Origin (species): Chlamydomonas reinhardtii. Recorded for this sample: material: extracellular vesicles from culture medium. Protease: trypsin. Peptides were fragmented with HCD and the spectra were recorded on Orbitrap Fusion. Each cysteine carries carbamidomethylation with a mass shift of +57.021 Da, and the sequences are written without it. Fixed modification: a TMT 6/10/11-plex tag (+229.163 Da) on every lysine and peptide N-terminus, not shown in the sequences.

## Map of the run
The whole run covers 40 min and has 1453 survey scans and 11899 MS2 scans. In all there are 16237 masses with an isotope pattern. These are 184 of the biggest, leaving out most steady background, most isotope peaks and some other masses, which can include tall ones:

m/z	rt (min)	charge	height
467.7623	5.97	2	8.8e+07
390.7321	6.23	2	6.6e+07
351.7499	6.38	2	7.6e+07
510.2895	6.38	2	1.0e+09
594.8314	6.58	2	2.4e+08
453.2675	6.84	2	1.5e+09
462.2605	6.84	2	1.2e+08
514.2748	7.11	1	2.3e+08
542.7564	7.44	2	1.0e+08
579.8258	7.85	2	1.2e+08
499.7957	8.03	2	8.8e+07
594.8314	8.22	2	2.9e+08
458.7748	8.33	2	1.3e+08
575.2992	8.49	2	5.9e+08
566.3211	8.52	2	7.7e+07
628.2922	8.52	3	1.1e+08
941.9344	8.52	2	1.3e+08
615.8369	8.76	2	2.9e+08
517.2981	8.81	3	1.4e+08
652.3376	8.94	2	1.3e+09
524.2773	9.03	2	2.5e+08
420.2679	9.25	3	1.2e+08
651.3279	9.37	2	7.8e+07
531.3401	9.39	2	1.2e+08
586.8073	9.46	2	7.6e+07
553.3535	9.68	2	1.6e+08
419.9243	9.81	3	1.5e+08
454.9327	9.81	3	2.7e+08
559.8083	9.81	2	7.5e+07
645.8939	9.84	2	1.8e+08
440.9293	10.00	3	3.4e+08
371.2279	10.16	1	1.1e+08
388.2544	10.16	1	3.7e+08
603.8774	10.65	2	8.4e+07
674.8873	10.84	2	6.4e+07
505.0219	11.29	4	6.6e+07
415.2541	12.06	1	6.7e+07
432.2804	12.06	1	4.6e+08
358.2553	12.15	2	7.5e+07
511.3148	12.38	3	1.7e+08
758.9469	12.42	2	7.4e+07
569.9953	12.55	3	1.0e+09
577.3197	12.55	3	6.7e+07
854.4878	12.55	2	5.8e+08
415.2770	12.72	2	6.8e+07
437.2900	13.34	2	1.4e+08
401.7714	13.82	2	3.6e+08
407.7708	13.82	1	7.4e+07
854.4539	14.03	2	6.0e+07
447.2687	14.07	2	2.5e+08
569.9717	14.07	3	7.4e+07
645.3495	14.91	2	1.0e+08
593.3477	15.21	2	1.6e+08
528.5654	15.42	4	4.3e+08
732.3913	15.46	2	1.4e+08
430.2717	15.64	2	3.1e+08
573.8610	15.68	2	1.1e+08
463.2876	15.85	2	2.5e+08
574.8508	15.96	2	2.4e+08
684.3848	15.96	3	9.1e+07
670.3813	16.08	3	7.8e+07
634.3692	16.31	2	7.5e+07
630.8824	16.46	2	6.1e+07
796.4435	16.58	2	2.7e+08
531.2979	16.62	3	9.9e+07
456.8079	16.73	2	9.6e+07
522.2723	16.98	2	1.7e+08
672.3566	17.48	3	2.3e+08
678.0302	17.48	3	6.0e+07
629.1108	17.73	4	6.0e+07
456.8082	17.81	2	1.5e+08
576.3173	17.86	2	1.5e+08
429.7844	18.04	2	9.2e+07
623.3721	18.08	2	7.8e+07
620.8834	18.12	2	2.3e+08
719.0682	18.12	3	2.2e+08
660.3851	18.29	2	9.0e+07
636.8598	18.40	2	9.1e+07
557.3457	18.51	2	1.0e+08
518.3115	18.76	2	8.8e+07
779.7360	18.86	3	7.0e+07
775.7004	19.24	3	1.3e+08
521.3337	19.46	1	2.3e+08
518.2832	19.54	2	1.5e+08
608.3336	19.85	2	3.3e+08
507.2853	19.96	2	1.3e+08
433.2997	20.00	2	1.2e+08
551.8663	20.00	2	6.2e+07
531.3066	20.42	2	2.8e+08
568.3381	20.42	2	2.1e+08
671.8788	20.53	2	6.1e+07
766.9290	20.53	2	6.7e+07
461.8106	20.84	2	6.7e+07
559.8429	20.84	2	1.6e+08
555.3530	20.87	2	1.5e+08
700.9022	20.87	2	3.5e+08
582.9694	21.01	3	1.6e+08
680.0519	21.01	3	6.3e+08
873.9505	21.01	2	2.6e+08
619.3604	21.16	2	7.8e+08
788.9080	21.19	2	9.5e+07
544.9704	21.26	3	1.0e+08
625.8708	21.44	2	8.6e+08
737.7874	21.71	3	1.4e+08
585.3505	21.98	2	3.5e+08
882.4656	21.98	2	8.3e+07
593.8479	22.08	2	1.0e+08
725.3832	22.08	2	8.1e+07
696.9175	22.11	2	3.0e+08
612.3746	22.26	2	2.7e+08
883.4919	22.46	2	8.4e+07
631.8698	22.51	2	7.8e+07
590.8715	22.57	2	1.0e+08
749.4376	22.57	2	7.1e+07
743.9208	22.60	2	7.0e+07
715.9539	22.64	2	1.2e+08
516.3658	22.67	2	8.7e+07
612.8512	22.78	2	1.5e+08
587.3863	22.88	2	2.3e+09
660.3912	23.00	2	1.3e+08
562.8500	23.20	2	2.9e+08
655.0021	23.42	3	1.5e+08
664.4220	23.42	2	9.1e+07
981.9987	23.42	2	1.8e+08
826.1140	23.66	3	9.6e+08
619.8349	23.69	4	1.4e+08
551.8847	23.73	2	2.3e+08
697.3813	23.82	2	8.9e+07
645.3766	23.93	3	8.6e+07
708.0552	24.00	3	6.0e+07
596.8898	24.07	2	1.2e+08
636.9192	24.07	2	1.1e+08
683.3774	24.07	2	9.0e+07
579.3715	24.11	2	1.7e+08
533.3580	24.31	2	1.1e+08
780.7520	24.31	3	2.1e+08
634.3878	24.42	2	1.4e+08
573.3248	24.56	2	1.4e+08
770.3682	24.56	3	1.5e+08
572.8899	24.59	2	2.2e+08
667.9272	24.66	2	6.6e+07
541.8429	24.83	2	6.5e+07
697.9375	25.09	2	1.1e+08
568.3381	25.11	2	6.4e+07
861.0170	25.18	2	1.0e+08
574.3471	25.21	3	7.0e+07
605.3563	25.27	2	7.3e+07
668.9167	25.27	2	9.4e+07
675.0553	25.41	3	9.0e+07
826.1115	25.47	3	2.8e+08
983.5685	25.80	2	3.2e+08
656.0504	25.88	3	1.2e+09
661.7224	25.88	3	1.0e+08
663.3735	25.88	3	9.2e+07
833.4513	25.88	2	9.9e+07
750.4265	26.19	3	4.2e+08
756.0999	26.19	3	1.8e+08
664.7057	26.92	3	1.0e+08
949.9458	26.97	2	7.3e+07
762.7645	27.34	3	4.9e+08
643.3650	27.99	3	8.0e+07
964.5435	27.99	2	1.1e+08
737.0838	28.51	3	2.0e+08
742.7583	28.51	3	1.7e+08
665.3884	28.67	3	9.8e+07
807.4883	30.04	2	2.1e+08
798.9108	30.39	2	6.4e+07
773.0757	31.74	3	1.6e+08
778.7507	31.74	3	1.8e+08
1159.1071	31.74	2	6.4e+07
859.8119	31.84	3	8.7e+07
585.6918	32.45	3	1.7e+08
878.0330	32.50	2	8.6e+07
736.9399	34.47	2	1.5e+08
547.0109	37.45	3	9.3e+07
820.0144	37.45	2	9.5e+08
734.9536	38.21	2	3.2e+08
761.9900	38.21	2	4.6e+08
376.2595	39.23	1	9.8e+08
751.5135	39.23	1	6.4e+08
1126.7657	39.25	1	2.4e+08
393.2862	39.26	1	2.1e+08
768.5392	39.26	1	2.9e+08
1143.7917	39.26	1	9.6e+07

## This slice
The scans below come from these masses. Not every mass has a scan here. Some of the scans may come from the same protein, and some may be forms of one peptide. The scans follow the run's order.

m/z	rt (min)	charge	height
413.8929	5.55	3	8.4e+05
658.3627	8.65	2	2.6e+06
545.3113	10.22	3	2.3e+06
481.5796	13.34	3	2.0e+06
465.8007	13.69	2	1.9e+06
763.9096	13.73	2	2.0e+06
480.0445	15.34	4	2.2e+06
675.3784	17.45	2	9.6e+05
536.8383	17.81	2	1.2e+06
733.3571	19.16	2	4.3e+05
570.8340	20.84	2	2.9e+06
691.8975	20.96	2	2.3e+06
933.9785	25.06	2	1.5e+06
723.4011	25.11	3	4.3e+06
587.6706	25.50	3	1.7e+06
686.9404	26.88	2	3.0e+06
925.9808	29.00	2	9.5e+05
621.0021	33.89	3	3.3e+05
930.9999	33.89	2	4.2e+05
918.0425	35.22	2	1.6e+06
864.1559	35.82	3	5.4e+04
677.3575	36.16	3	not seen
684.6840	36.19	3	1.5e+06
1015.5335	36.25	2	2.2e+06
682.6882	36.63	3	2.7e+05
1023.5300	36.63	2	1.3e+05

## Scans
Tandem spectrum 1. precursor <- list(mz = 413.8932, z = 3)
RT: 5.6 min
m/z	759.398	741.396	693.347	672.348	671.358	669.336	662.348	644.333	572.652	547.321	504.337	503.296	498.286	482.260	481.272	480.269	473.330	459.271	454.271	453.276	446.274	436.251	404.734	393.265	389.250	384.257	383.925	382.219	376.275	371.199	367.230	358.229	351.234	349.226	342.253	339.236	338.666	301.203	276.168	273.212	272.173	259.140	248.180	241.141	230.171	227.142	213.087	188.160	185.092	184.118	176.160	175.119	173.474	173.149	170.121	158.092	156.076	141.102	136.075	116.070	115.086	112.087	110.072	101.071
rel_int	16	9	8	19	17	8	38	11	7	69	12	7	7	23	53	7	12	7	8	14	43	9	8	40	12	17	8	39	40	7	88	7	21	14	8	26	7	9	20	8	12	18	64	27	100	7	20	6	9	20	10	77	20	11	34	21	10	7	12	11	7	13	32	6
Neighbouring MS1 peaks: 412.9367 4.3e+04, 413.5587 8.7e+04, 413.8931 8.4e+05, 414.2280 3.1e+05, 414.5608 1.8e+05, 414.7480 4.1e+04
Peptide: HNPDTGITR
Confidence: 99%
Other possibilities: none close
Protein: Uncharacterized protein (CHLRE_12g535851v5, A0A2K3D552)
Annotation: intact tag at 230.17; b1 at 367.23; y1 at 175.12; y5 at 547.32; b2 at 481.27; y4 at 446.27; y6 at 662.35; immonium H at 110.07; b2^2 at 241.14; a1 at 339.24; y1-NH3 at 158.09; PD internal at 213.09; y2 at 276.17; b1^2 at 184.12; y2-NH3 at 259.14; y7 at 759.40; a2 at 453.28; immonium R-NH3 at 112.09; y3 at 389.25; y6-H2O at 644.33; PD-CO internal at 185.09; y7-H2O at 741.40; b4 at 693.35; b4-NH3^2 at 338.67; y7-H2O^2 at 371.20

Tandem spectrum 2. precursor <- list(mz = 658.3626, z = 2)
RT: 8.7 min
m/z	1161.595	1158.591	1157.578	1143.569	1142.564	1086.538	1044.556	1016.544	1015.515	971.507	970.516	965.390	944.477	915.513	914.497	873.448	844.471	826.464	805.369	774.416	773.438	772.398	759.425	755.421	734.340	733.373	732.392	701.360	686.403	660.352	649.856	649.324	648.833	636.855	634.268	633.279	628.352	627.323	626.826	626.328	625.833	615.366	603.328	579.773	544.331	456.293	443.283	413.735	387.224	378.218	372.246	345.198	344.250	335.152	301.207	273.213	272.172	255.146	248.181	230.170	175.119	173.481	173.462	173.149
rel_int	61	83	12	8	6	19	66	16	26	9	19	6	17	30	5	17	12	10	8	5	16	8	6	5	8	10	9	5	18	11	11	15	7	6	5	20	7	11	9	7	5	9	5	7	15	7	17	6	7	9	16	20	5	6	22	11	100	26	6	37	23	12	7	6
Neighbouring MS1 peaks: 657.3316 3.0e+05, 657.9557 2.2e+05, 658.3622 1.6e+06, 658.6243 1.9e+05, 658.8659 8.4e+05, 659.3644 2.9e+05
Peptide: AAATAASAAEPR
Confidence: 99%
Other possibilities: none close
Protein: PhoD-like phosphatase domain-containing protein (CHLRE_02g074950v5, A0A2K3E031)
Annotation: y2 at 272.17; b10 at 1044.56; intact tag at 230.17; b9 at 915.51; y11 at 1015.52; y2-NH3 at 255.15; y1 at 175.12; b1 at 301.21; b6 at 686.40; b3 at 443.28; y10 at 944.48; y9 at 873.45; b2 at 372.25; b7 at 773.44; b4 at 544.33; b8 at 844.47; p-NH3^2 at 649.86; a1 at 273.21; b8-H2O at 826.46; b5 at 615.37; y8 at 772.40; y7 at 701.36; b7-H2O at 755.42; a2 at 344.25

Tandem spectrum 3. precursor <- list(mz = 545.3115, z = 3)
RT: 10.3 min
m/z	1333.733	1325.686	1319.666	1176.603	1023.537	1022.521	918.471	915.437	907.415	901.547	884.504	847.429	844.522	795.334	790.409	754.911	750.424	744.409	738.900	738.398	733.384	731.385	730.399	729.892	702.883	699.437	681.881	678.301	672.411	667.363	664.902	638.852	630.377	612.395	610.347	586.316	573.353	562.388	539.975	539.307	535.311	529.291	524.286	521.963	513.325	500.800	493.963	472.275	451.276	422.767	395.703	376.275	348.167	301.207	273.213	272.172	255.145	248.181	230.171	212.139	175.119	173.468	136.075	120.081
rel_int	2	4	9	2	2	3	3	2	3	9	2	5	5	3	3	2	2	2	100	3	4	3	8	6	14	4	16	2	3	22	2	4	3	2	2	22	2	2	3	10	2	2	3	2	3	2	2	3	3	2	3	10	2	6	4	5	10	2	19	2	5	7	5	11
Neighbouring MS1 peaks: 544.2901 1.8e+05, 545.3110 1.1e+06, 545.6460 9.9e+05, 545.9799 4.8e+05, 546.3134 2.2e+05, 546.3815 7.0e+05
Peptide: AGGGGGFGGASKPR
Confidence: 99%
Other possibilities: none close
Protein: Uncharacterized protein (CHLRE_09g411751v5, A0A2K3DFN1)
Annotation: y13^2 at 667.36; b6 at 586.32; intact tag at 230.17; b12^2 at 681.88; immonium F at 120.08; p-H2O^3 at 539.31; y2-NH3 at 255.15; y7 at 901.55; b13^2 at 730.40; b1 at 301.21; y2 at 272.17; b9 at 847.43; y1 at 175.12; y6 at 844.52; y12^2 at 638.85; y4-NH3 at 699.44; b7 at 733.38; a1 at 273.21; b10 at 918.47; y7^2 at 451.28; b8 at 790.41; b4 at 472.28; GASK internal at 573.35; y7-NH3 at 884.50; b5 at 529.29; y3-NH3 at 612.40; y13 at 1333.73; y11^2 at 610.35; y6^2 at 422.77

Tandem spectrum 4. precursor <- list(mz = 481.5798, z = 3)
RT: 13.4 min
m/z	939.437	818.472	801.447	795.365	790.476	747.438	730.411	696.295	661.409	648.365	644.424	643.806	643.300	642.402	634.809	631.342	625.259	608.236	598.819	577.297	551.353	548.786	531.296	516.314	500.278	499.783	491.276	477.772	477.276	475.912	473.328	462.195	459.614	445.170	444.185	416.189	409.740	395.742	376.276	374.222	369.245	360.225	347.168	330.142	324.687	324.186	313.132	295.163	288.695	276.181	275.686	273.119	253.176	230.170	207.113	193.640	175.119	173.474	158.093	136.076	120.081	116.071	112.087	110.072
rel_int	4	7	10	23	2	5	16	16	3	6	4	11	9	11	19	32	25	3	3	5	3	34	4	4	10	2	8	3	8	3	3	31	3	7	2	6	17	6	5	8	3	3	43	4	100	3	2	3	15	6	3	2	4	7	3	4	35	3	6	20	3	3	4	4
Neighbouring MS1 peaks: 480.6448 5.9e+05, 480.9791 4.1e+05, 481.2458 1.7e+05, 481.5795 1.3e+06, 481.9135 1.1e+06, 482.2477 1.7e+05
Peptide: RFDVAYN(+0.98)GDR
Confidence: 99%
Other possibilities: none close
Protein: Transmembrane 9 superfamily member (CHLRE_14g611850v5, A8JAK4)
Annotation: b3^2 at 324.69; y3 at 347.17; y1 at 175.12; b7^2 at 548.79; b3-NH3 at 631.34; y4 at 462.20; y5 at 625.26; y7 at 795.37; immonium Y at 136.08; b9^2 at 634.81; b5^2 at 409.74; b4-NH3 at 730.41; y6 at 696.30; b5-NH3 at 801.45; b4^2 at 374.22; b6^2 at 491.28; b5 at 818.47; y4-NH3 at 445.17; intact tag at 230.17; y1-NH3 at 158.09; b3 at 648.37; b8^2 at 577.30; b4 at 747.44; b1^2 at 193.64; immonium R-NH3 at 112.09; b2-NH3 at 516.31; y3-NH3 at 330.14; immonium F at 120.08; y5-NH3 at 608.24; y5^2 at 313.13; y4-H2O at 444.19; y2-NH3 at 273.12; a5 at 790.48

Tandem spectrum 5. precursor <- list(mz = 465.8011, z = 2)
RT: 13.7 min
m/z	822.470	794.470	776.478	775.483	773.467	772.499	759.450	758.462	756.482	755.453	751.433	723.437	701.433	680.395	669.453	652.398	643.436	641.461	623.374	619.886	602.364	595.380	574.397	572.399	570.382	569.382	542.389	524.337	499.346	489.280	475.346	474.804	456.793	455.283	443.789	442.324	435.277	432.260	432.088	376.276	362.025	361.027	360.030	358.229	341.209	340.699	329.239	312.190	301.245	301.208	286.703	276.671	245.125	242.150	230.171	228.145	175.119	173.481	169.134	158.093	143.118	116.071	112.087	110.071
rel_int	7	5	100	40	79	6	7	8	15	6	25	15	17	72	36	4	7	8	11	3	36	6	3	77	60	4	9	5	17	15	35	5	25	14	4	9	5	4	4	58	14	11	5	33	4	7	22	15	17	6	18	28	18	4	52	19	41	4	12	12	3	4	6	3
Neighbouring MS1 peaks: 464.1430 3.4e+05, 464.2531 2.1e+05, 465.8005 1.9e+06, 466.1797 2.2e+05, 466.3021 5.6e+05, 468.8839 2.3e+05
Peptide: VLGAVSR
Confidence: 99%
Other possibilities: none close
Protein: Uncharacterized protein (CHLRE_17g703750v5, A0A2K3CP38)
Annotation: b4 at 570.38; intact tag at 230.17; y1 at 175.12; b5 at 669.45; y6 at 602.36; p-H2O^2 at 456.79; b1 at 329.24; y2-NH3 at 245.13; a1 at 301.25; b3 at 499.35; y5 at 489.28; b6 at 756.48; y1-NH3 at 158.09; b2 at 442.32; a4 at 542.39; a5 at 641.46; immonium R-NH3 at 112.09; y4 at 432.26; LGA internal at 242.15

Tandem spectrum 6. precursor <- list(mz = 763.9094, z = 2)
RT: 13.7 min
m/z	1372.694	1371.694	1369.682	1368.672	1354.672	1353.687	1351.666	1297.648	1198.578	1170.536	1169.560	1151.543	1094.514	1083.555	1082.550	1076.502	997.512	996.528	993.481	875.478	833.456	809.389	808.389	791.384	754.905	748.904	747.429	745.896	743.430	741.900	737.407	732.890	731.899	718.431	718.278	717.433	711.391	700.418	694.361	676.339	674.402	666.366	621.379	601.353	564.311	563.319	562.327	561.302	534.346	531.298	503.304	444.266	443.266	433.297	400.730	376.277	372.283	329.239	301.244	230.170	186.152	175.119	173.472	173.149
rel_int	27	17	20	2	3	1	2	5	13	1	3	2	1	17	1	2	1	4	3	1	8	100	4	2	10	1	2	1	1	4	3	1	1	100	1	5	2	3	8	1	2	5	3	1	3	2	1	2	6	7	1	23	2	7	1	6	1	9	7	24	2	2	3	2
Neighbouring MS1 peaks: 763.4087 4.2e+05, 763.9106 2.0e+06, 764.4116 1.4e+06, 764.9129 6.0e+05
Peptide: VDSYDPSTGK
Confidence: 99%
Other possibilities: none close
Protein: 1,4-alpha-glucan branching enzyme (CHLRE_10g444700v5, A0A2K3DAR1)
Annotation: y5 at 718.43; b5 at 809.39; intact tag at 230.17; b2 at 444.27; y8 at 1083.56; y9 at 1198.58; p-H2O^2 at 754.91; b1 at 329.24; b4 at 694.36; y6 at 833.46; a1 at 301.24; b3 at 531.30; y2 at 433.30; y3 at 534.35; y1 at 376.28; a4 at 666.37; y7 at 996.53; y4 at 621.38; y5-H2O at 700.42; b7 at 993.48; b9 at 1151.54; b8-H2O at 1076.50; b5-H2O at 791.38; a3 at 503.30; b8 at 1094.51

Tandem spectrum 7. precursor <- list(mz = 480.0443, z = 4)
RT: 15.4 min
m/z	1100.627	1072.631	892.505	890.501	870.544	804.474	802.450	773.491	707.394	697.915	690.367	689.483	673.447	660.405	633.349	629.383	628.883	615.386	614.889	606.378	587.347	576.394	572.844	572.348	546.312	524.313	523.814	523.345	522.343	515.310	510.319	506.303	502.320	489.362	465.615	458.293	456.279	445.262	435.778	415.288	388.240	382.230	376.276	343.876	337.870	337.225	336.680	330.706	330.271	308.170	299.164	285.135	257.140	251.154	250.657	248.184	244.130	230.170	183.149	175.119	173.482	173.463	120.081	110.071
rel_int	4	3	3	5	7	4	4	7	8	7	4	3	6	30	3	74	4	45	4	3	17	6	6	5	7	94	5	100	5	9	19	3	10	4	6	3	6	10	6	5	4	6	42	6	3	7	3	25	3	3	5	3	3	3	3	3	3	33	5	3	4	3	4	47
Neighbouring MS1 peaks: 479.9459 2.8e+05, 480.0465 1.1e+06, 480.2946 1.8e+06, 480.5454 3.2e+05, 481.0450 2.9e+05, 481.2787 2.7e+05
Peptide: GTGTSGKPLHFK
Confidence: 99%
Other possibilities: none close
Protein: Peptidyl-prolyl cis-trans isomerase (CHLRE_06g284900v5, A8J282)
Annotation: y2 at 523.35; b7^2 at 524.31; b9^2 at 629.38; immonium H at 110.07; y1 at 376.28; intact tag at 230.17; y3 at 660.41; y3^2 at 330.71; b3 at 445.26; SGK internal at 502.32; b7-H2O^2 at 515.31; y5 at 870.54; b10^2 at 697.92; y4 at 773.49; b4 at 546.31; b8^2 at 572.84; b10^3 at 465.62; y5^2 at 435.78; GK internal at 415.29; immonium F at 120.08; b6 at 690.37; b2 at 388.24; b5 at 633.35; HF internal at 285.14; HF-CO internal at 257.14

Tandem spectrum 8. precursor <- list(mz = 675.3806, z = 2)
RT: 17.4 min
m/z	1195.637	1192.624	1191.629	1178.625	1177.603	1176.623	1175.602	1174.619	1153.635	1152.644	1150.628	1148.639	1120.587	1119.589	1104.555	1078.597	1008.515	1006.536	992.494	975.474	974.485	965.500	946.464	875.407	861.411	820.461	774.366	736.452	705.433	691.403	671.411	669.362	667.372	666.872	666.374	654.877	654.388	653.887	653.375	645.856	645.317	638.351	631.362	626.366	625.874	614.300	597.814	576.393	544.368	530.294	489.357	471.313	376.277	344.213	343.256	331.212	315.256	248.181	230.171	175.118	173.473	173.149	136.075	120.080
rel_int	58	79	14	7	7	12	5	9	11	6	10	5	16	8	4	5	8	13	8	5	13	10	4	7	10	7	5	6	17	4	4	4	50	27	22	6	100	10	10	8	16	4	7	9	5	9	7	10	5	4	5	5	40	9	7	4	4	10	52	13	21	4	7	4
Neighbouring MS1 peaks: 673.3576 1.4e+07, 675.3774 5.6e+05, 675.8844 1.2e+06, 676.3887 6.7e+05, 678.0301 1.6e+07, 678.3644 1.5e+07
Peptide: NWDETVK
Confidence: 99%
Other possibilities: none close
Protein: Protein disulfide-isomerase (PDI, O48949)
Annotation: intact tag at 230.17; y1 at 376.28; p-NH3^2 at 666.87; p-H2O^2 at 666.37; y4 at 705.43; b3 at 645.32; b6 at 974.49; y6 at 1006.54; y3 at 576.39; b1 at 344.21; b5 at 875.41; y5 at 820.46; b4 at 774.37; b2 at 530.29

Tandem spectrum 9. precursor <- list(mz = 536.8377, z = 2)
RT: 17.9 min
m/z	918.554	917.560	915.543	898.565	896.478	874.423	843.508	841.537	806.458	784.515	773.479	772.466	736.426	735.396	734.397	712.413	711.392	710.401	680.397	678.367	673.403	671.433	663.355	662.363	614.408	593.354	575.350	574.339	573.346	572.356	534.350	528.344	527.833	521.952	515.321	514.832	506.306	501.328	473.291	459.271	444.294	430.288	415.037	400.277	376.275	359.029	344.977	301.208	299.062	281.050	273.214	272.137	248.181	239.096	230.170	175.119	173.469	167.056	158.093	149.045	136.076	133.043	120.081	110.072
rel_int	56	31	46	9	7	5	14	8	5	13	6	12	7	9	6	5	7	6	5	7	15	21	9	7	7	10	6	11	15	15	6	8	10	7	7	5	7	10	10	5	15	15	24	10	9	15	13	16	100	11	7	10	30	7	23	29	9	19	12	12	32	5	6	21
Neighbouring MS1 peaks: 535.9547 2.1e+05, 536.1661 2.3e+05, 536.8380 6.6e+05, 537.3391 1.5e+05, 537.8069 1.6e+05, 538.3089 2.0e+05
Peptide: AVTIGLGGR
Confidence: 99%
Other possibilities: none close
Protein: Protein kinase domain-containing protein (CHLRE_12g517000v5, A0A2K3D3T4)
Annotation: y1 at 175.12; intact tag at 230.17; b5 at 671.43; b1 at 301.21; y6 at 572.36; y7 at 673.40; b6 at 784.52; y8 at 772.47; y1-NH3 at 158.09; b2 at 400.28; b3 at 501.33; y3-NH3 at 272.14; p-H2O^2 at 527.83; b8 at 898.57; b7 at 841.54; b4 at 614.41; a1 at 273.21; y5 at 459.27

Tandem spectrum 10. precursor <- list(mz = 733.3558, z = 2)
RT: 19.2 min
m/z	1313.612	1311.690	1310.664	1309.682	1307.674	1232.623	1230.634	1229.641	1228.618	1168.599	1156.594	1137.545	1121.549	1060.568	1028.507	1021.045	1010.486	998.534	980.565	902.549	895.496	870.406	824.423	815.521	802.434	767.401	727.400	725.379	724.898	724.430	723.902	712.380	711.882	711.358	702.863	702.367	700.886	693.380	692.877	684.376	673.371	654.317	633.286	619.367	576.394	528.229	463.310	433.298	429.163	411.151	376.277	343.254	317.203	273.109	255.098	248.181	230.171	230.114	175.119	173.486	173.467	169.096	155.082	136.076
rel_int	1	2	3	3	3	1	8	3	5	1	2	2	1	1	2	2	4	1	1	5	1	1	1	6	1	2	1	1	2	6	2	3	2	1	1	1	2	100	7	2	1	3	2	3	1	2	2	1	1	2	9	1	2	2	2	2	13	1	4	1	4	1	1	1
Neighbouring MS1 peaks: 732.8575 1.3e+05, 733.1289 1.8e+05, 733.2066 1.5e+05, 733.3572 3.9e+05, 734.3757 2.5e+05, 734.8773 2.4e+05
Peptide: unknown

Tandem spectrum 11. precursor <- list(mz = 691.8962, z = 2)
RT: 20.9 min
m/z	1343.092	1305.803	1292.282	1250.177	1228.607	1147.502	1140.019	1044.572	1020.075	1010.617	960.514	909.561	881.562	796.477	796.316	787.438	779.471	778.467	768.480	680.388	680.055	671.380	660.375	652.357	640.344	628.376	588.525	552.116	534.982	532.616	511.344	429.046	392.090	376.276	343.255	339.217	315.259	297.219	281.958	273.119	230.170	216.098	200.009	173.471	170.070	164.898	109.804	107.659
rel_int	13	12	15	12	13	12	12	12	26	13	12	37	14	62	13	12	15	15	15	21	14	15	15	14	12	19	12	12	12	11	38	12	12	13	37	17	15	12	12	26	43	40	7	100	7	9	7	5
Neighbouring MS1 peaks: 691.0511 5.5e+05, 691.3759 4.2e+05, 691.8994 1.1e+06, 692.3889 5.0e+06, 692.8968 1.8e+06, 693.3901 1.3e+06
Peptide: not identified

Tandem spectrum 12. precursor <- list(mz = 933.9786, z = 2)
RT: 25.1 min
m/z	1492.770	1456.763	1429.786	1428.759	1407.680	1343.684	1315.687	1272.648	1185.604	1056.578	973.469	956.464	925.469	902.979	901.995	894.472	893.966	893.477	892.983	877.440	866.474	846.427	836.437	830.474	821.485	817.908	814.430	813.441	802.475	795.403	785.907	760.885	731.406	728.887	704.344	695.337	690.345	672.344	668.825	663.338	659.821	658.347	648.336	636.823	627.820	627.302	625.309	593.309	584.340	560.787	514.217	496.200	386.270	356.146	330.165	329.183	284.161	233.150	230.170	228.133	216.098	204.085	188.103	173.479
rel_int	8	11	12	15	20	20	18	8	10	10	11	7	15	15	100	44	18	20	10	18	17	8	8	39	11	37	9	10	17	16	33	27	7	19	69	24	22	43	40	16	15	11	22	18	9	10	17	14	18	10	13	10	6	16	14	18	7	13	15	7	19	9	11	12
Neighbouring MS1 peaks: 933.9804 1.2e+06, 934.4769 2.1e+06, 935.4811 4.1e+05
Peptide: RM(+15.99)DFVPEESAINTL
Confidence: 99%
Other possibilities: none close
Protein: Uncharacterized protein (CHLRE_12g498250v5, A8JGK1)
Annotation: b10^2 at 704.34; b5 at 894.47; b9^2 at 668.83; b5-CH4SO at 830.47; b12^2 at 817.91; b11^2 at 760.89; b10-H2O^2 at 695.34; b3 at 648.34; b10-CH4SO at 1343.68; b10 at 1407.68; y3-H2O at 329.18; b5-NH3 at 877.44; b3-CH4SO at 584.34; b8^2 at 625.31; a5 at 866.47; b4 at 795.40; PEE internal at 356.15; b9-H2O^2 at 659.82; intact tag at 230.17; p-NH3^2 at 925.47; y3-NH3 at 330.17; y2 at 233.15; PEESA internal at 514.22; b11-CH4SO at 1456.76; b8-CH4SO at 1185.60; b7^2 at 560.79; PEESAI internal at 627.30; b9-CH4SO at 1272.65; b4-CH4SO at 731.41; y9-NH3 at 956.46; b1 at 386.27

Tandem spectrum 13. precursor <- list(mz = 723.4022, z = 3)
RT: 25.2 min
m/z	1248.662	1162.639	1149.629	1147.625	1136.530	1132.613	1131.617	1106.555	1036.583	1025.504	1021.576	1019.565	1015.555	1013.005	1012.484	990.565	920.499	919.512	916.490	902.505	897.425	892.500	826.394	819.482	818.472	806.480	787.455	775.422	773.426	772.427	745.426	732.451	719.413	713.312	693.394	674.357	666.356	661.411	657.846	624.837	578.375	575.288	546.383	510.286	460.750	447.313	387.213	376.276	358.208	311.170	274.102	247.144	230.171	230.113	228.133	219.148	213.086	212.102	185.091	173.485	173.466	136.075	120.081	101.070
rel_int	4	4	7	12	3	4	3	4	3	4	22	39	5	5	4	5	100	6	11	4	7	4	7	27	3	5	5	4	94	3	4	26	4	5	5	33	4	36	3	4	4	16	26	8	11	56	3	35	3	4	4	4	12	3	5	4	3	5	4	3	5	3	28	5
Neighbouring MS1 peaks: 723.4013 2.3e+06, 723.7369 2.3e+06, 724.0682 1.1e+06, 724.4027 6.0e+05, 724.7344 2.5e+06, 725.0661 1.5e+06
Peptide: TEDVVFVQTTSADVAK
Confidence: 99%
Other possibilities: none close
Protein: Protein disulfide-isomerase (PDI, O48949)
Annotation: b6 at 920.50; b5 at 773.43; y2 at 447.31; b7 at 1019.57; y4 at 661.41; y1 at 376.28; b4 at 674.36; immonium F at 120.08; y6 at 819.48; y3 at 546.38; y5 at 732.45; y8 at 1021.58; b3 at 575.29; intact tag at 230.17; b8 at 1147.63; y9 at 1149.63; QT-H2O internal at 212.10; VQ internal at 228.13; immonium Q at 101.07; y9-NH3 at 1132.61; a6 at 892.50; VF-CO internal at 219.15; VF internal at 247.14; SAD internal at 274.10; b9 at 1248.66; y9-H2O at 1131.62; QT internal at 230.11

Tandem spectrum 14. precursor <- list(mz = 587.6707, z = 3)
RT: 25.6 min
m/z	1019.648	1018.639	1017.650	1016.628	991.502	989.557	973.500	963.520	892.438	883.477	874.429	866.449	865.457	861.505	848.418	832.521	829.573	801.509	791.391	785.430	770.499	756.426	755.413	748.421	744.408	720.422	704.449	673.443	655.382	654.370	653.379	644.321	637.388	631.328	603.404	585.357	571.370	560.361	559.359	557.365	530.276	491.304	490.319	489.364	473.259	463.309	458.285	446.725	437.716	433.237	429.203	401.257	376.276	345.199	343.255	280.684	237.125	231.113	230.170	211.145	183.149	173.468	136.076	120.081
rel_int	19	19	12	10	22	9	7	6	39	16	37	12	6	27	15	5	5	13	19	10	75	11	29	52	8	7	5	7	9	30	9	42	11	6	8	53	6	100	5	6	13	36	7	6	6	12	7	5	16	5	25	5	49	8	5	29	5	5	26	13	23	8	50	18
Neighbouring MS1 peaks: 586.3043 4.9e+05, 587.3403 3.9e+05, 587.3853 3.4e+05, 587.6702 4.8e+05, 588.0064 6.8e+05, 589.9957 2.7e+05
Peptide: DAGGNFTVPLPSK
Confidence: 99%
Other possibilities: none close
Protein: Uncharacterized protein (CHLRE_07g319300v5, A0A2K3DIY0)
Annotation: y3 at 560.36; y5 at 770.50; y1 at 376.28; b5 at 644.32; b7 at 892.44; b7-H2O at 874.43; y3^2 at 280.68; intact tag at 230.17; PL-CO internal at 183.15; b8 at 991.50; b6 at 791.39; immonium F at 120.08; PL internal at 211.15; b4 at 530.28; y2 at 463.31; b1 at 345.20; b8-H2O at 973.50; y4 at 673.44; b3 at 473.26

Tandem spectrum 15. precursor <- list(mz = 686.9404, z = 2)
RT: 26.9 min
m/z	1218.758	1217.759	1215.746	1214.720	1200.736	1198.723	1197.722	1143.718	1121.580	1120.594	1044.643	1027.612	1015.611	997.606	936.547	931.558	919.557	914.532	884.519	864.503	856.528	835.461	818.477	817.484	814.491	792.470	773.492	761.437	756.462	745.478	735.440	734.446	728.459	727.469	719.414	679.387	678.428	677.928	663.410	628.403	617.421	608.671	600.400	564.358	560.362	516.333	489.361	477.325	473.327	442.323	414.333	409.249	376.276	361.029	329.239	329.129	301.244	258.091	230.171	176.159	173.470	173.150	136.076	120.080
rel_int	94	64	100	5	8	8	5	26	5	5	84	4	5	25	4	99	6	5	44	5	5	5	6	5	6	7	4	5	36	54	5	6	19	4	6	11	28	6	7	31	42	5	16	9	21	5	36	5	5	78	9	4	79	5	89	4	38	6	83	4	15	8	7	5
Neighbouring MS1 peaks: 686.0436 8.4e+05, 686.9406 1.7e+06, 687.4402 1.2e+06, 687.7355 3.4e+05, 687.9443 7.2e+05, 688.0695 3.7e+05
Peptide: VIWQQIK
Confidence: 99%
Other possibilities: none close
Protein: Isocitrate dehydrogenase [NADP] (CHLRE_04g214500v5, A0A2K3DTT8)
Annotation: y5 at 931.56; b1 at 329.24; y6 at 1044.64; intact tag at 230.17; y1 at 376.28; b2 at 442.32; y4 at 745.48; b5 at 884.52; y3 at 617.42; a1 at 301.24; y2 at 489.36; b4 at 756.46; b3 at 628.40; p-NH3^2 at 678.43; b6 at 997.61; y4-NH3 at 728.46; a2 at 414.33; y5-NH3 at 914.53; a5 at 856.53; y6-NH3 at 1027.61; y4-H2O at 727.47

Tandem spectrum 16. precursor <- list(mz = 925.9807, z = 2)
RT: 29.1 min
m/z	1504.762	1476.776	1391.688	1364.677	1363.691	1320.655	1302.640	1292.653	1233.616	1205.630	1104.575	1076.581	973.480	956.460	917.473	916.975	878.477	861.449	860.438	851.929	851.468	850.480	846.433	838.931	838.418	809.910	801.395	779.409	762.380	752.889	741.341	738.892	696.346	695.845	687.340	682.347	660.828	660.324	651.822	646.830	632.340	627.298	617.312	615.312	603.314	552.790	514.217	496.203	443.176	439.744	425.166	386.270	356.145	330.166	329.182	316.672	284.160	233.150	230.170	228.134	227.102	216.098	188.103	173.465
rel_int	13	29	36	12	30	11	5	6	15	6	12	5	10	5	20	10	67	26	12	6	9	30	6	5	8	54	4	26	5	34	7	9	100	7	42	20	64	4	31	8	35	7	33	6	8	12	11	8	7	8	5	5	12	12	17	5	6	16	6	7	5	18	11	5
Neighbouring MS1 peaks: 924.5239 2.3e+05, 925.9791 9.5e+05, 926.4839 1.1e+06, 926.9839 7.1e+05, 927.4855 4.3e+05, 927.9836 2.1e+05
Compared with scan 12, this peptide measures about 16.00 Da lighter. Recurring here: scan 12's b1 and y2. Shifted by that mass, divided by the ion's charge: that scan's b3 to 632.34, b4 to 779.41, b5 to 878.48, b7^2 to 552.79, b8^2 to 617.31.
Peptide: RMDFVPEESAINTL
Confidence: 99%
Other possibilities: none close
Protein: Uncharacterized protein (CHLRE_12g498250v5, A8JGK1)
Annotation: b10^2 at 696.35; b5 at 878.48; b9^2 at 660.83; b12^2 at 809.91; b10-H2O^2 at 687.34; b10 at 1391.69; b3 at 632.34; b11^2 at 752.89; b8^2 at 617.31; b9-H2O^2 at 651.82; a5 at 850.48; a10 at 1363.69; a11 at 1476.78; b5-NH3 at 861.45; b4 at 779.41; p-NH3^2 at 917.47; NT internal at 216.10; y3-H2O at 329.18; y2 at 233.15; b8 at 1233.62; b11 at 1504.76; b7^2 at 552.79; b7 at 1104.58; y3-NH3 at 330.17; b13^2 at 860.44; PEE internal at 356.15; b9 at 1320.66; PEESA internal at 514.22; NT-CO internal at 188.10; y9 at 973.48; p-H2O^2 at 916.98; IN internal at 228.13; PEES internal at 443.18; PEESAI internal at 627.30; a9 at 1292.65; b3-NH3 at 615.31; intact tag at 230.17; b1 at 386.27; y9-NH3 at 956.46; b4-NH3 at 762.38; b9-H2O at 1302.64; a7 at 1076.58; PE internal at 227.10; b12-NH3^2 at 801.40

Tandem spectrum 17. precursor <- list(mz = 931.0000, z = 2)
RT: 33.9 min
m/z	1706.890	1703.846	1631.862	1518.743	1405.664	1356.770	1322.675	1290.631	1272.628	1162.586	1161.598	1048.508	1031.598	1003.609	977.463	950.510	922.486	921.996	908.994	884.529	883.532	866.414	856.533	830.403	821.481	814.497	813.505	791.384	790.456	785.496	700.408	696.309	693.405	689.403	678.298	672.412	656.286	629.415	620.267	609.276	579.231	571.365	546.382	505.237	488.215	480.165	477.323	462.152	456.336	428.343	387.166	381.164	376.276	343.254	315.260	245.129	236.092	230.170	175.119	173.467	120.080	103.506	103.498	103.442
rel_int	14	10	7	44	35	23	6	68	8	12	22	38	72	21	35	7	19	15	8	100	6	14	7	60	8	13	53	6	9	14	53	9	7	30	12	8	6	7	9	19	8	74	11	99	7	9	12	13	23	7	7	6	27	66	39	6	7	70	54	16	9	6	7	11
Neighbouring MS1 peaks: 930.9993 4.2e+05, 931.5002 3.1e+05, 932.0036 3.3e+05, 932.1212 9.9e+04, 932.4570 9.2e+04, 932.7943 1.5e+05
Peptide: IIDELAFPIDTNDR
Confidence: 99%
Other possibilities: none close
Protein: T-complex protein 1 subunit gamma (CHLRE_10g443250v5, A8II42)
Annotation: b6 at 884.53; y4 at 505.24; b3 at 571.37; b7 at 1031.60; intact tag at 230.17; y11 at 1290.63; b1 at 343.25; y7 at 830.40; y1 at 175.12; b4 at 700.41; y13 at 1518.74; a1 at 315.26; y9 at 1048.51; y8 at 977.46; y12 at 1405.66; b10 at 1356.77; b2 at 456.34; y10 at 1161.60; a7 at 1003.61; p-NH3^2 at 922.49; p-H2O^2 at 922.00; y5 at 620.27; immonium F at 120.08; y11-H2O at 1272.63; a4 at 672.41; a2 at 428.34; y3-NH3 at 387.17; y4-NH3 at 488.22; a6 at 856.53; FP internal at 245.13; PIDTND internal at 656.29

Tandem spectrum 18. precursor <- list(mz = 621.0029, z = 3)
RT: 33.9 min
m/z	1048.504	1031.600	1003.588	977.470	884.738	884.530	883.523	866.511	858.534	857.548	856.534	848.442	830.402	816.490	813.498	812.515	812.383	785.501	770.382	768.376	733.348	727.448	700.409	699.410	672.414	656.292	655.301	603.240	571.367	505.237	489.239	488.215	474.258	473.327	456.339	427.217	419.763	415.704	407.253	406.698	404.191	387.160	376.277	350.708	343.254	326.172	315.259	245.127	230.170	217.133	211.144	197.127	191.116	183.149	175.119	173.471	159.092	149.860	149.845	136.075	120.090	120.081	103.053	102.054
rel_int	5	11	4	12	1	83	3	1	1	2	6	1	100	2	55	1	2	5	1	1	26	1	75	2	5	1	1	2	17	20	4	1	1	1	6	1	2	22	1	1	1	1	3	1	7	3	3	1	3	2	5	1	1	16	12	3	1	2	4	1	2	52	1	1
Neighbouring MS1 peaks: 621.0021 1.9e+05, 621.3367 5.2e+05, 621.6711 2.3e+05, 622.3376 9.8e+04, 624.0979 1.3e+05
Same neutral mass as scan 17, at another charge and at about the same time. The peaks in common include that scan's b4, b6, b7, y1, y4, y7, y8 and y9.
Peptide: IIDELAFPIDTNDR
Confidence: 99%
Other possibilities: none close
Protein: T-complex protein 1 subunit gamma (CHLRE_10g443250v5, A8II42)
Annotation: y7 at 830.40; b6 at 884.53; b4 at 700.41; b5 at 813.50; immonium F at 120.08; y6 at 733.35; y7^2 at 415.70; y4 at 505.24; b3 at 571.37; PI-CO internal at 183.15; y1 at 175.12; y8 at 977.47; b7 at 1031.60; b1 at 343.25; a6 at 856.53; b2 at 456.34; a4 at 672.41; y9 at 1048.50; a5 at 785.50; PI internal at 211.14; y8^2 at 489.24; intact tag at 230.17; PID internal at 326.17; a1 at 315.26; y5-NH3 at 603.24; FP-CO internal at 217.13; y7-H2O at 812.38; PIDTND internal at 656.29; FP internal at 245.13; y3 at 404.19; y3-NH3 at 387.16; immonium E at 102.05; y7-H2O^2 at 406.70; PIDT internal at 427.22; y4-NH3 at 488.22

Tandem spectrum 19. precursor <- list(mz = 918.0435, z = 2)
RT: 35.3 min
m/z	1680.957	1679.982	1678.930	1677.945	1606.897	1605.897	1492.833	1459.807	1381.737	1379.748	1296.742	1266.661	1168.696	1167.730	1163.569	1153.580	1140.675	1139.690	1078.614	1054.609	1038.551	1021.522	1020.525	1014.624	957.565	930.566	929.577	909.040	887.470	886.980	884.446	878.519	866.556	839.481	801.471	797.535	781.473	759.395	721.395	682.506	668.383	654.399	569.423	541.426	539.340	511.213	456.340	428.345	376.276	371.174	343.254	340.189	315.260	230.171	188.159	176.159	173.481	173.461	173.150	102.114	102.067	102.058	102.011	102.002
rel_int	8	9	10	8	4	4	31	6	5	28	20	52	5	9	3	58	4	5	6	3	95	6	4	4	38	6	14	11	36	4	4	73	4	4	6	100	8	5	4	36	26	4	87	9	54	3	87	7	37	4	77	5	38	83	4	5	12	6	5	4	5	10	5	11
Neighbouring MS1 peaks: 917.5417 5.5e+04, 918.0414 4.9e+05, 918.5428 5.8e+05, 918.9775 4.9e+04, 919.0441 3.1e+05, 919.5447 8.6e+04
Peptide: ILLLDCPLEYK
Confidence: 99%
Other possibilities: none close
Protein: T-complex protein 1 subunit gamma (CHLRE_10g443250v5, A8II42)
Annotation: b5 at 797.54; y6 at 1038.55; b3 at 569.42; b2 at 456.34; intact tag at 230.17; b1 at 343.25; y5 at 878.52; y7 at 1153.58; y2 at 539.34; y8 at 1266.66; a1 at 315.26; b6 at 957.57; y1 at 376.28; b4 at 682.51; y10 at 1492.83; y9 at 1379.75; y3 at 668.38; b9 at 1296.74; a6 at 929.58; p-H2O^2 at 909.04; a3 at 541.43; y4 at 781.47; a2 at 428.35; b10 at 1459.81; y6-NH3 at 1021.52; PLE internal at 340.19; CPL internal at 371.17; b7 at 1054.61

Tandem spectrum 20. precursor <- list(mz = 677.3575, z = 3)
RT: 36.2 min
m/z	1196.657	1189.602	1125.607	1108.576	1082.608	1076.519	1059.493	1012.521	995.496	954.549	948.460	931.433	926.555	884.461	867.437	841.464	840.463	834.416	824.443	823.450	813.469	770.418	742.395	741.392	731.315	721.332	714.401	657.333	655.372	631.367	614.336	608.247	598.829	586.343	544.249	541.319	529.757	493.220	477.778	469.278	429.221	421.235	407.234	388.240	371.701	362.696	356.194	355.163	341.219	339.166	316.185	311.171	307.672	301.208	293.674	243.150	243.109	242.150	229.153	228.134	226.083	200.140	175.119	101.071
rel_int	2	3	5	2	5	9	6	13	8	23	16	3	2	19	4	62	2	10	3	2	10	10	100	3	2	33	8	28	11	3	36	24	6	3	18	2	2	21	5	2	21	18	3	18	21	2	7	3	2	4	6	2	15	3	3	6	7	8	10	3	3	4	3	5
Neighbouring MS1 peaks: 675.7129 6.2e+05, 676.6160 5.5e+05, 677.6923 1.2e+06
Peptide: ASPEQVLQNLLDGNM(+15.99)R
Confidence: 99%
Other possibilities: none close
Protein: Carbonic anhydrase (Cah6, Q6S7R9)
Annotation: b5 at 742.40; b6 at 841.46; b4 at 614.34; y6 at 721.33; y6-CH4SO at 657.33; y5 at 608.25; b7 at 954.55; y4 at 493.22; y4-CH4SO at 429.22; y8-CH4SO at 884.46; y5-CH4SO at 544.25; b2 at 388.24; y8 at 948.46; y9-CH4SO at 1012.52; a6 at 813.47; y7-CH4SO at 770.42; y7 at 834.42; y9 at 1076.52; a5 at 714.40; LQ internal at 242.15; LQN internal at 356.19; QN internal at 243.11; y9-NH3 at 1059.49; y10-CH4SO at 1125.61; b8 at 1082.61; immonium Q at 101.07; QV-CO internal at 200.14; PEQ internal at 355.16; y1 at 175.12; y10 at 1189.60; b6-NH3 at 824.44; y8-NH3 at 931.43; b1 at 301.21; a4 at 586.34; QV internal at 228.13; QVLQ internal at 469.28; y9-H2O^2 at 529.76; b9 at 1196.66; QVL internal at 341.22; b6-H2O at 823.45; a7 at 926.56

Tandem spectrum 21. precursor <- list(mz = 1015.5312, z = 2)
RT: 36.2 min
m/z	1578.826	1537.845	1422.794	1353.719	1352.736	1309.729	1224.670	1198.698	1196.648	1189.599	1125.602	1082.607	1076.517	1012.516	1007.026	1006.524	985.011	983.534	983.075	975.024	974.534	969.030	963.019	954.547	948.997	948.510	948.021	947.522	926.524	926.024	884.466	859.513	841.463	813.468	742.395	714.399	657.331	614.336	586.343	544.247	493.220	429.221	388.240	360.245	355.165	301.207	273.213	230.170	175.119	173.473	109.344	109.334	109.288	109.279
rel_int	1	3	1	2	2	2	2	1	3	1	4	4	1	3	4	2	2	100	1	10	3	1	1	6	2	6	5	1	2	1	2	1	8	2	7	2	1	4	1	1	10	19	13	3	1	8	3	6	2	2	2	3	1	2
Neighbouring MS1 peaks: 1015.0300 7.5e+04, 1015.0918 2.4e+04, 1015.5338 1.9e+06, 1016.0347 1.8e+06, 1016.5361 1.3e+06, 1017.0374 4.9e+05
Same neutral mass as scan 20, in a different charge state and at about the same time. The peaks in common include scan 20's b6, b7, b8, b9, y1, y4, y9 and y10.
Peptide: ASPEQVLQNLLDGNM(+15.99)R
Confidence: 99%
Other possibilities: none close
Protein: Carbonic anhydrase (Cah6, Q6S7R9)
Annotation: p-CH4SO^2 at 983.53; y4-CH4SO at 429.22; b2 at 388.24; y4 at 493.22; b6 at 841.46; b1 at 301.21; b5 at 742.40; intact tag at 230.17; b7 at 954.55; b4 at 614.34; y10-CH4SO at 1125.60; b8 at 1082.61; p-NH3^2 at 1007.03; b12 at 1537.85; a1 at 273.21; a2 at 360.25; b9 at 1196.65; y9-CH4SO at 1012.52; y1 at 175.12; a6 at 813.47; b10 at 1309.73; p-H2O^2 at 1006.52; y8-CH4SO at 884.47; y12-CH4SO at 1352.74; y11-CH4SO at 1224.67; a5 at 714.40; y5-CH4SO at 544.25; y10 at 1189.60; y14-CH4SO at 1578.83; a4 at 586.34; y6-CH4SO at 657.33; y9 at 1076.52

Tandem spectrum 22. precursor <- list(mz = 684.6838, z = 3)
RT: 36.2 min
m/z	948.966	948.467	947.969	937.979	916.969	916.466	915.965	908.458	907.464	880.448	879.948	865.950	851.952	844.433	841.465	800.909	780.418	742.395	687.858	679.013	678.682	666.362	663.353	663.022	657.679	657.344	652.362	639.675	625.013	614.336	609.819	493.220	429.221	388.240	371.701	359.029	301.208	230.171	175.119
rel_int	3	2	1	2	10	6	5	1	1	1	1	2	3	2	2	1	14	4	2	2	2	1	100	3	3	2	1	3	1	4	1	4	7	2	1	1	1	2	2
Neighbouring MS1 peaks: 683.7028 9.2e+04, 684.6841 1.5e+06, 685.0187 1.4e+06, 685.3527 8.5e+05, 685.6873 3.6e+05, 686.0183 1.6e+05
Peptide: ASPEQVLQNLLDGNM(+15.99)R plus a sodium ion in place of a proton (+21.982 Da), site not determined
Confidence: 40%
Other possibilities: none close
Protein: Carbonic anhydrase (Cah6, Q6S7R9), if the peptide is right
Annotation: p-CH4SO^3 at 663.35; y4-CH4SO at 429.22; b5 at 742.40; y4 at 493.22; b4 at 614.34; p-NH3^3 at 679.01; b6 at 841.47; y1 at 175.12; b2 at 388.24; p-H2O^3 at 678.68; intact tag at 230.17; b1 at 301.21

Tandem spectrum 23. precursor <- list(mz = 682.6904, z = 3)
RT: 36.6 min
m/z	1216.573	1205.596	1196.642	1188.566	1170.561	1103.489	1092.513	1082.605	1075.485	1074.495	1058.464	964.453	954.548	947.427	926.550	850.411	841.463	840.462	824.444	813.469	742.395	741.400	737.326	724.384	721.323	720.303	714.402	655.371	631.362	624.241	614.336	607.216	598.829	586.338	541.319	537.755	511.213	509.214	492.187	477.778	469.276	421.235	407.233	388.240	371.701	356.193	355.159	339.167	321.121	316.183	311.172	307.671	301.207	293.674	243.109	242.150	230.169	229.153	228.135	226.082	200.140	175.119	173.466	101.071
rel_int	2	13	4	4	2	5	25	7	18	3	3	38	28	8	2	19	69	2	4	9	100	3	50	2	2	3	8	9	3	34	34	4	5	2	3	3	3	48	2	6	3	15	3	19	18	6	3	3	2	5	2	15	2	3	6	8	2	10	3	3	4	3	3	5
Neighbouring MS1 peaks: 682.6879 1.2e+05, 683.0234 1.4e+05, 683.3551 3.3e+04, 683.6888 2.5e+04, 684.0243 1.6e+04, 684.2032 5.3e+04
Relative to scan 20, the neutral mass is about 16.00 Da heavier. Recurring here: scan 20's b2, b4, b5, b6, b7, b8, b9 and y1. Shifted by that mass: that scan's y4 to 509.21, y5 to 624.24, y6 to 737.33, y7 to 850.41, y8 to 964.45.
Peptide: ASPEQVLQNLLDGNM(+31.99)R
Confidence: 90%
Other possibilities: none close
Protein: Carbonic anhydrase (Cah6, Q6S7R9)
Annotation: b5 at 742.40; b6 at 841.46; y6 at 737.33; y4 at 509.21; y8 at 964.45; y5 at 624.24; b4 at 614.34; b7 at 954.55; y9 at 1092.51; y7 at 850.41; b2 at 388.24; y9-NH3 at 1075.49; y10 at 1205.60; a6 at 813.47; a5 at 714.40; y8-NH3 at 947.43; LQ internal at 242.15; b8 at 1082.61; LQN internal at 356.19; QN internal at 243.11; immonium Q at 101.07; QV-CO internal at 200.14; y5-NH3 at 607.22; y10-NH3 at 1188.57; b9 at 1196.64; b6-NH3 at 824.44; y9-H2O^2 at 537.76; y1 at 175.12; y9-H2O at 1074.50; PEQ internal at 355.16; QV internal at 228.14; y6-NH3 at 720.30; QVLQ internal at 469.28; y2-NH3 at 321.12; b1 at 301.21; b5-H2O at 724.38; y4-NH3 at 492.19; a7 at 926.55; intact tag at 230.17; a4 at 586.34

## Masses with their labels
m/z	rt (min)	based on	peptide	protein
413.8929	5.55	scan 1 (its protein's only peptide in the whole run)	HNPDTGITR	Uncharacterized protein (A0A2K3D552) (rests on one peptide)
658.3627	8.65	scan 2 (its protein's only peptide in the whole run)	AAATAASAAEPR	PhoD-like phosphatase domain-containing protein (A0A2K3E031) (rests on one peptide)
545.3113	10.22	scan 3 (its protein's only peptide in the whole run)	AGGGGGFGGASKPR	Uncharacterized protein (A0A2K3DFN1) (rests on one peptide)
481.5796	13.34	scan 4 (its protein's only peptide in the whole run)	RFDVAYN(+0.98)GDR	Transmembrane 9 superfamily member (A8JAK4) (rests on one peptide)
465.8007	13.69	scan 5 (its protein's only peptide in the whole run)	VLGAVSR	Uncharacterized protein (A0A2K3CP38) (rests on one peptide)
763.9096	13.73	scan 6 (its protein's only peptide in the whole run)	VDSYDPSTGK	1,4-alpha-glucan branching enzyme (A0A2K3DAR1) (rests on one peptide)
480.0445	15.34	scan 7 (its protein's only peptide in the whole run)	GTGTSGKPLHFK	Peptidyl-prolyl cis-trans isomerase (A8J282) (rests on one peptide)
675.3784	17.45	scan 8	NWDETVK	PDI
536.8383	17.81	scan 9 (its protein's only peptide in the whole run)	AVTIGLGGR	Protein kinase domain-containing protein (A0A2K3D3T4) (rests on one peptide)
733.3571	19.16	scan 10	not assigned	-
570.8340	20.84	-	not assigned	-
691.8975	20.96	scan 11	not assigned	-
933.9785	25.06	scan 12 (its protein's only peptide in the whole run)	RM(+15.99)DFVPEESAINTL	Uncharacterized protein (A8JGK1) (rests on one peptide)
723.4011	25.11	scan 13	TEDVVFVQTTSADVAK	PDI
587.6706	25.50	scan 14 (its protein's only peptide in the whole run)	DAGGNFTVPLPSK	Uncharacterized protein (A0A2K3DIY0) (rests on one peptide)
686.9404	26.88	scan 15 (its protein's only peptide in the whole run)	VIWQQIK	Isocitrate dehydrogenase [NADP] (A0A2K3DTT8) (rests on one peptide)
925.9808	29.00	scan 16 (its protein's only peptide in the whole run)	RMDFVPEESAINTL	Uncharacterized protein (A8JGK1) (rests on one peptide)
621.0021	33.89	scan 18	IIDELAFPIDTNDR	T-complex protein 1 subunit gamma (A8II42)
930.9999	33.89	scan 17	IIDELAFPIDTNDR	T-complex protein 1 subunit gamma (A8II42)
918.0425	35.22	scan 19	ILLLDCPLEYK	T-complex protein 1 subunit gamma (A8II42)
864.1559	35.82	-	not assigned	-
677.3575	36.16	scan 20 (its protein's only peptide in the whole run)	ASPEQVLQNLLDGNM(+15.99)R	Cah6 (rests on one peptide)
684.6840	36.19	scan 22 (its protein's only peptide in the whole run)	ASPEQVLQNLLDGNM(+15.99)R plus a sodium ion in place of a proton (+21.982 Da), site not determined (only a guess)	Cah6, if the peptide is right (rests on one peptide)
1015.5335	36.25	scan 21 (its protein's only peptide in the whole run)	ASPEQVLQNLLDGNM(+15.99)R	Cah6 (rests on one peptide)
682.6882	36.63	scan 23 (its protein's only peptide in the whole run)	ASPEQVLQNLLDGNM(+31.99)R	Cah6 (rests on one peptide)
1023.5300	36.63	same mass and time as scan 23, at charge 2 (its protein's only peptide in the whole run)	ASPEQVLQNLLDGNM(+31.99)R	Cah6 (rests on one peptide)

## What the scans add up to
- Scans 8 and 13: 2 peptides of Protein disulfide-isomerase (PDI, O48949). These scans cover residues 58-64 and 202-217 of its 532 residues.
- Scans 17, 18 and 19: 2 peptides of T-complex protein 1 subunit gamma (CHLRE_10g443250v5, A8II42). These scans cover residues 134-147 and 237-247 of its 555 residues.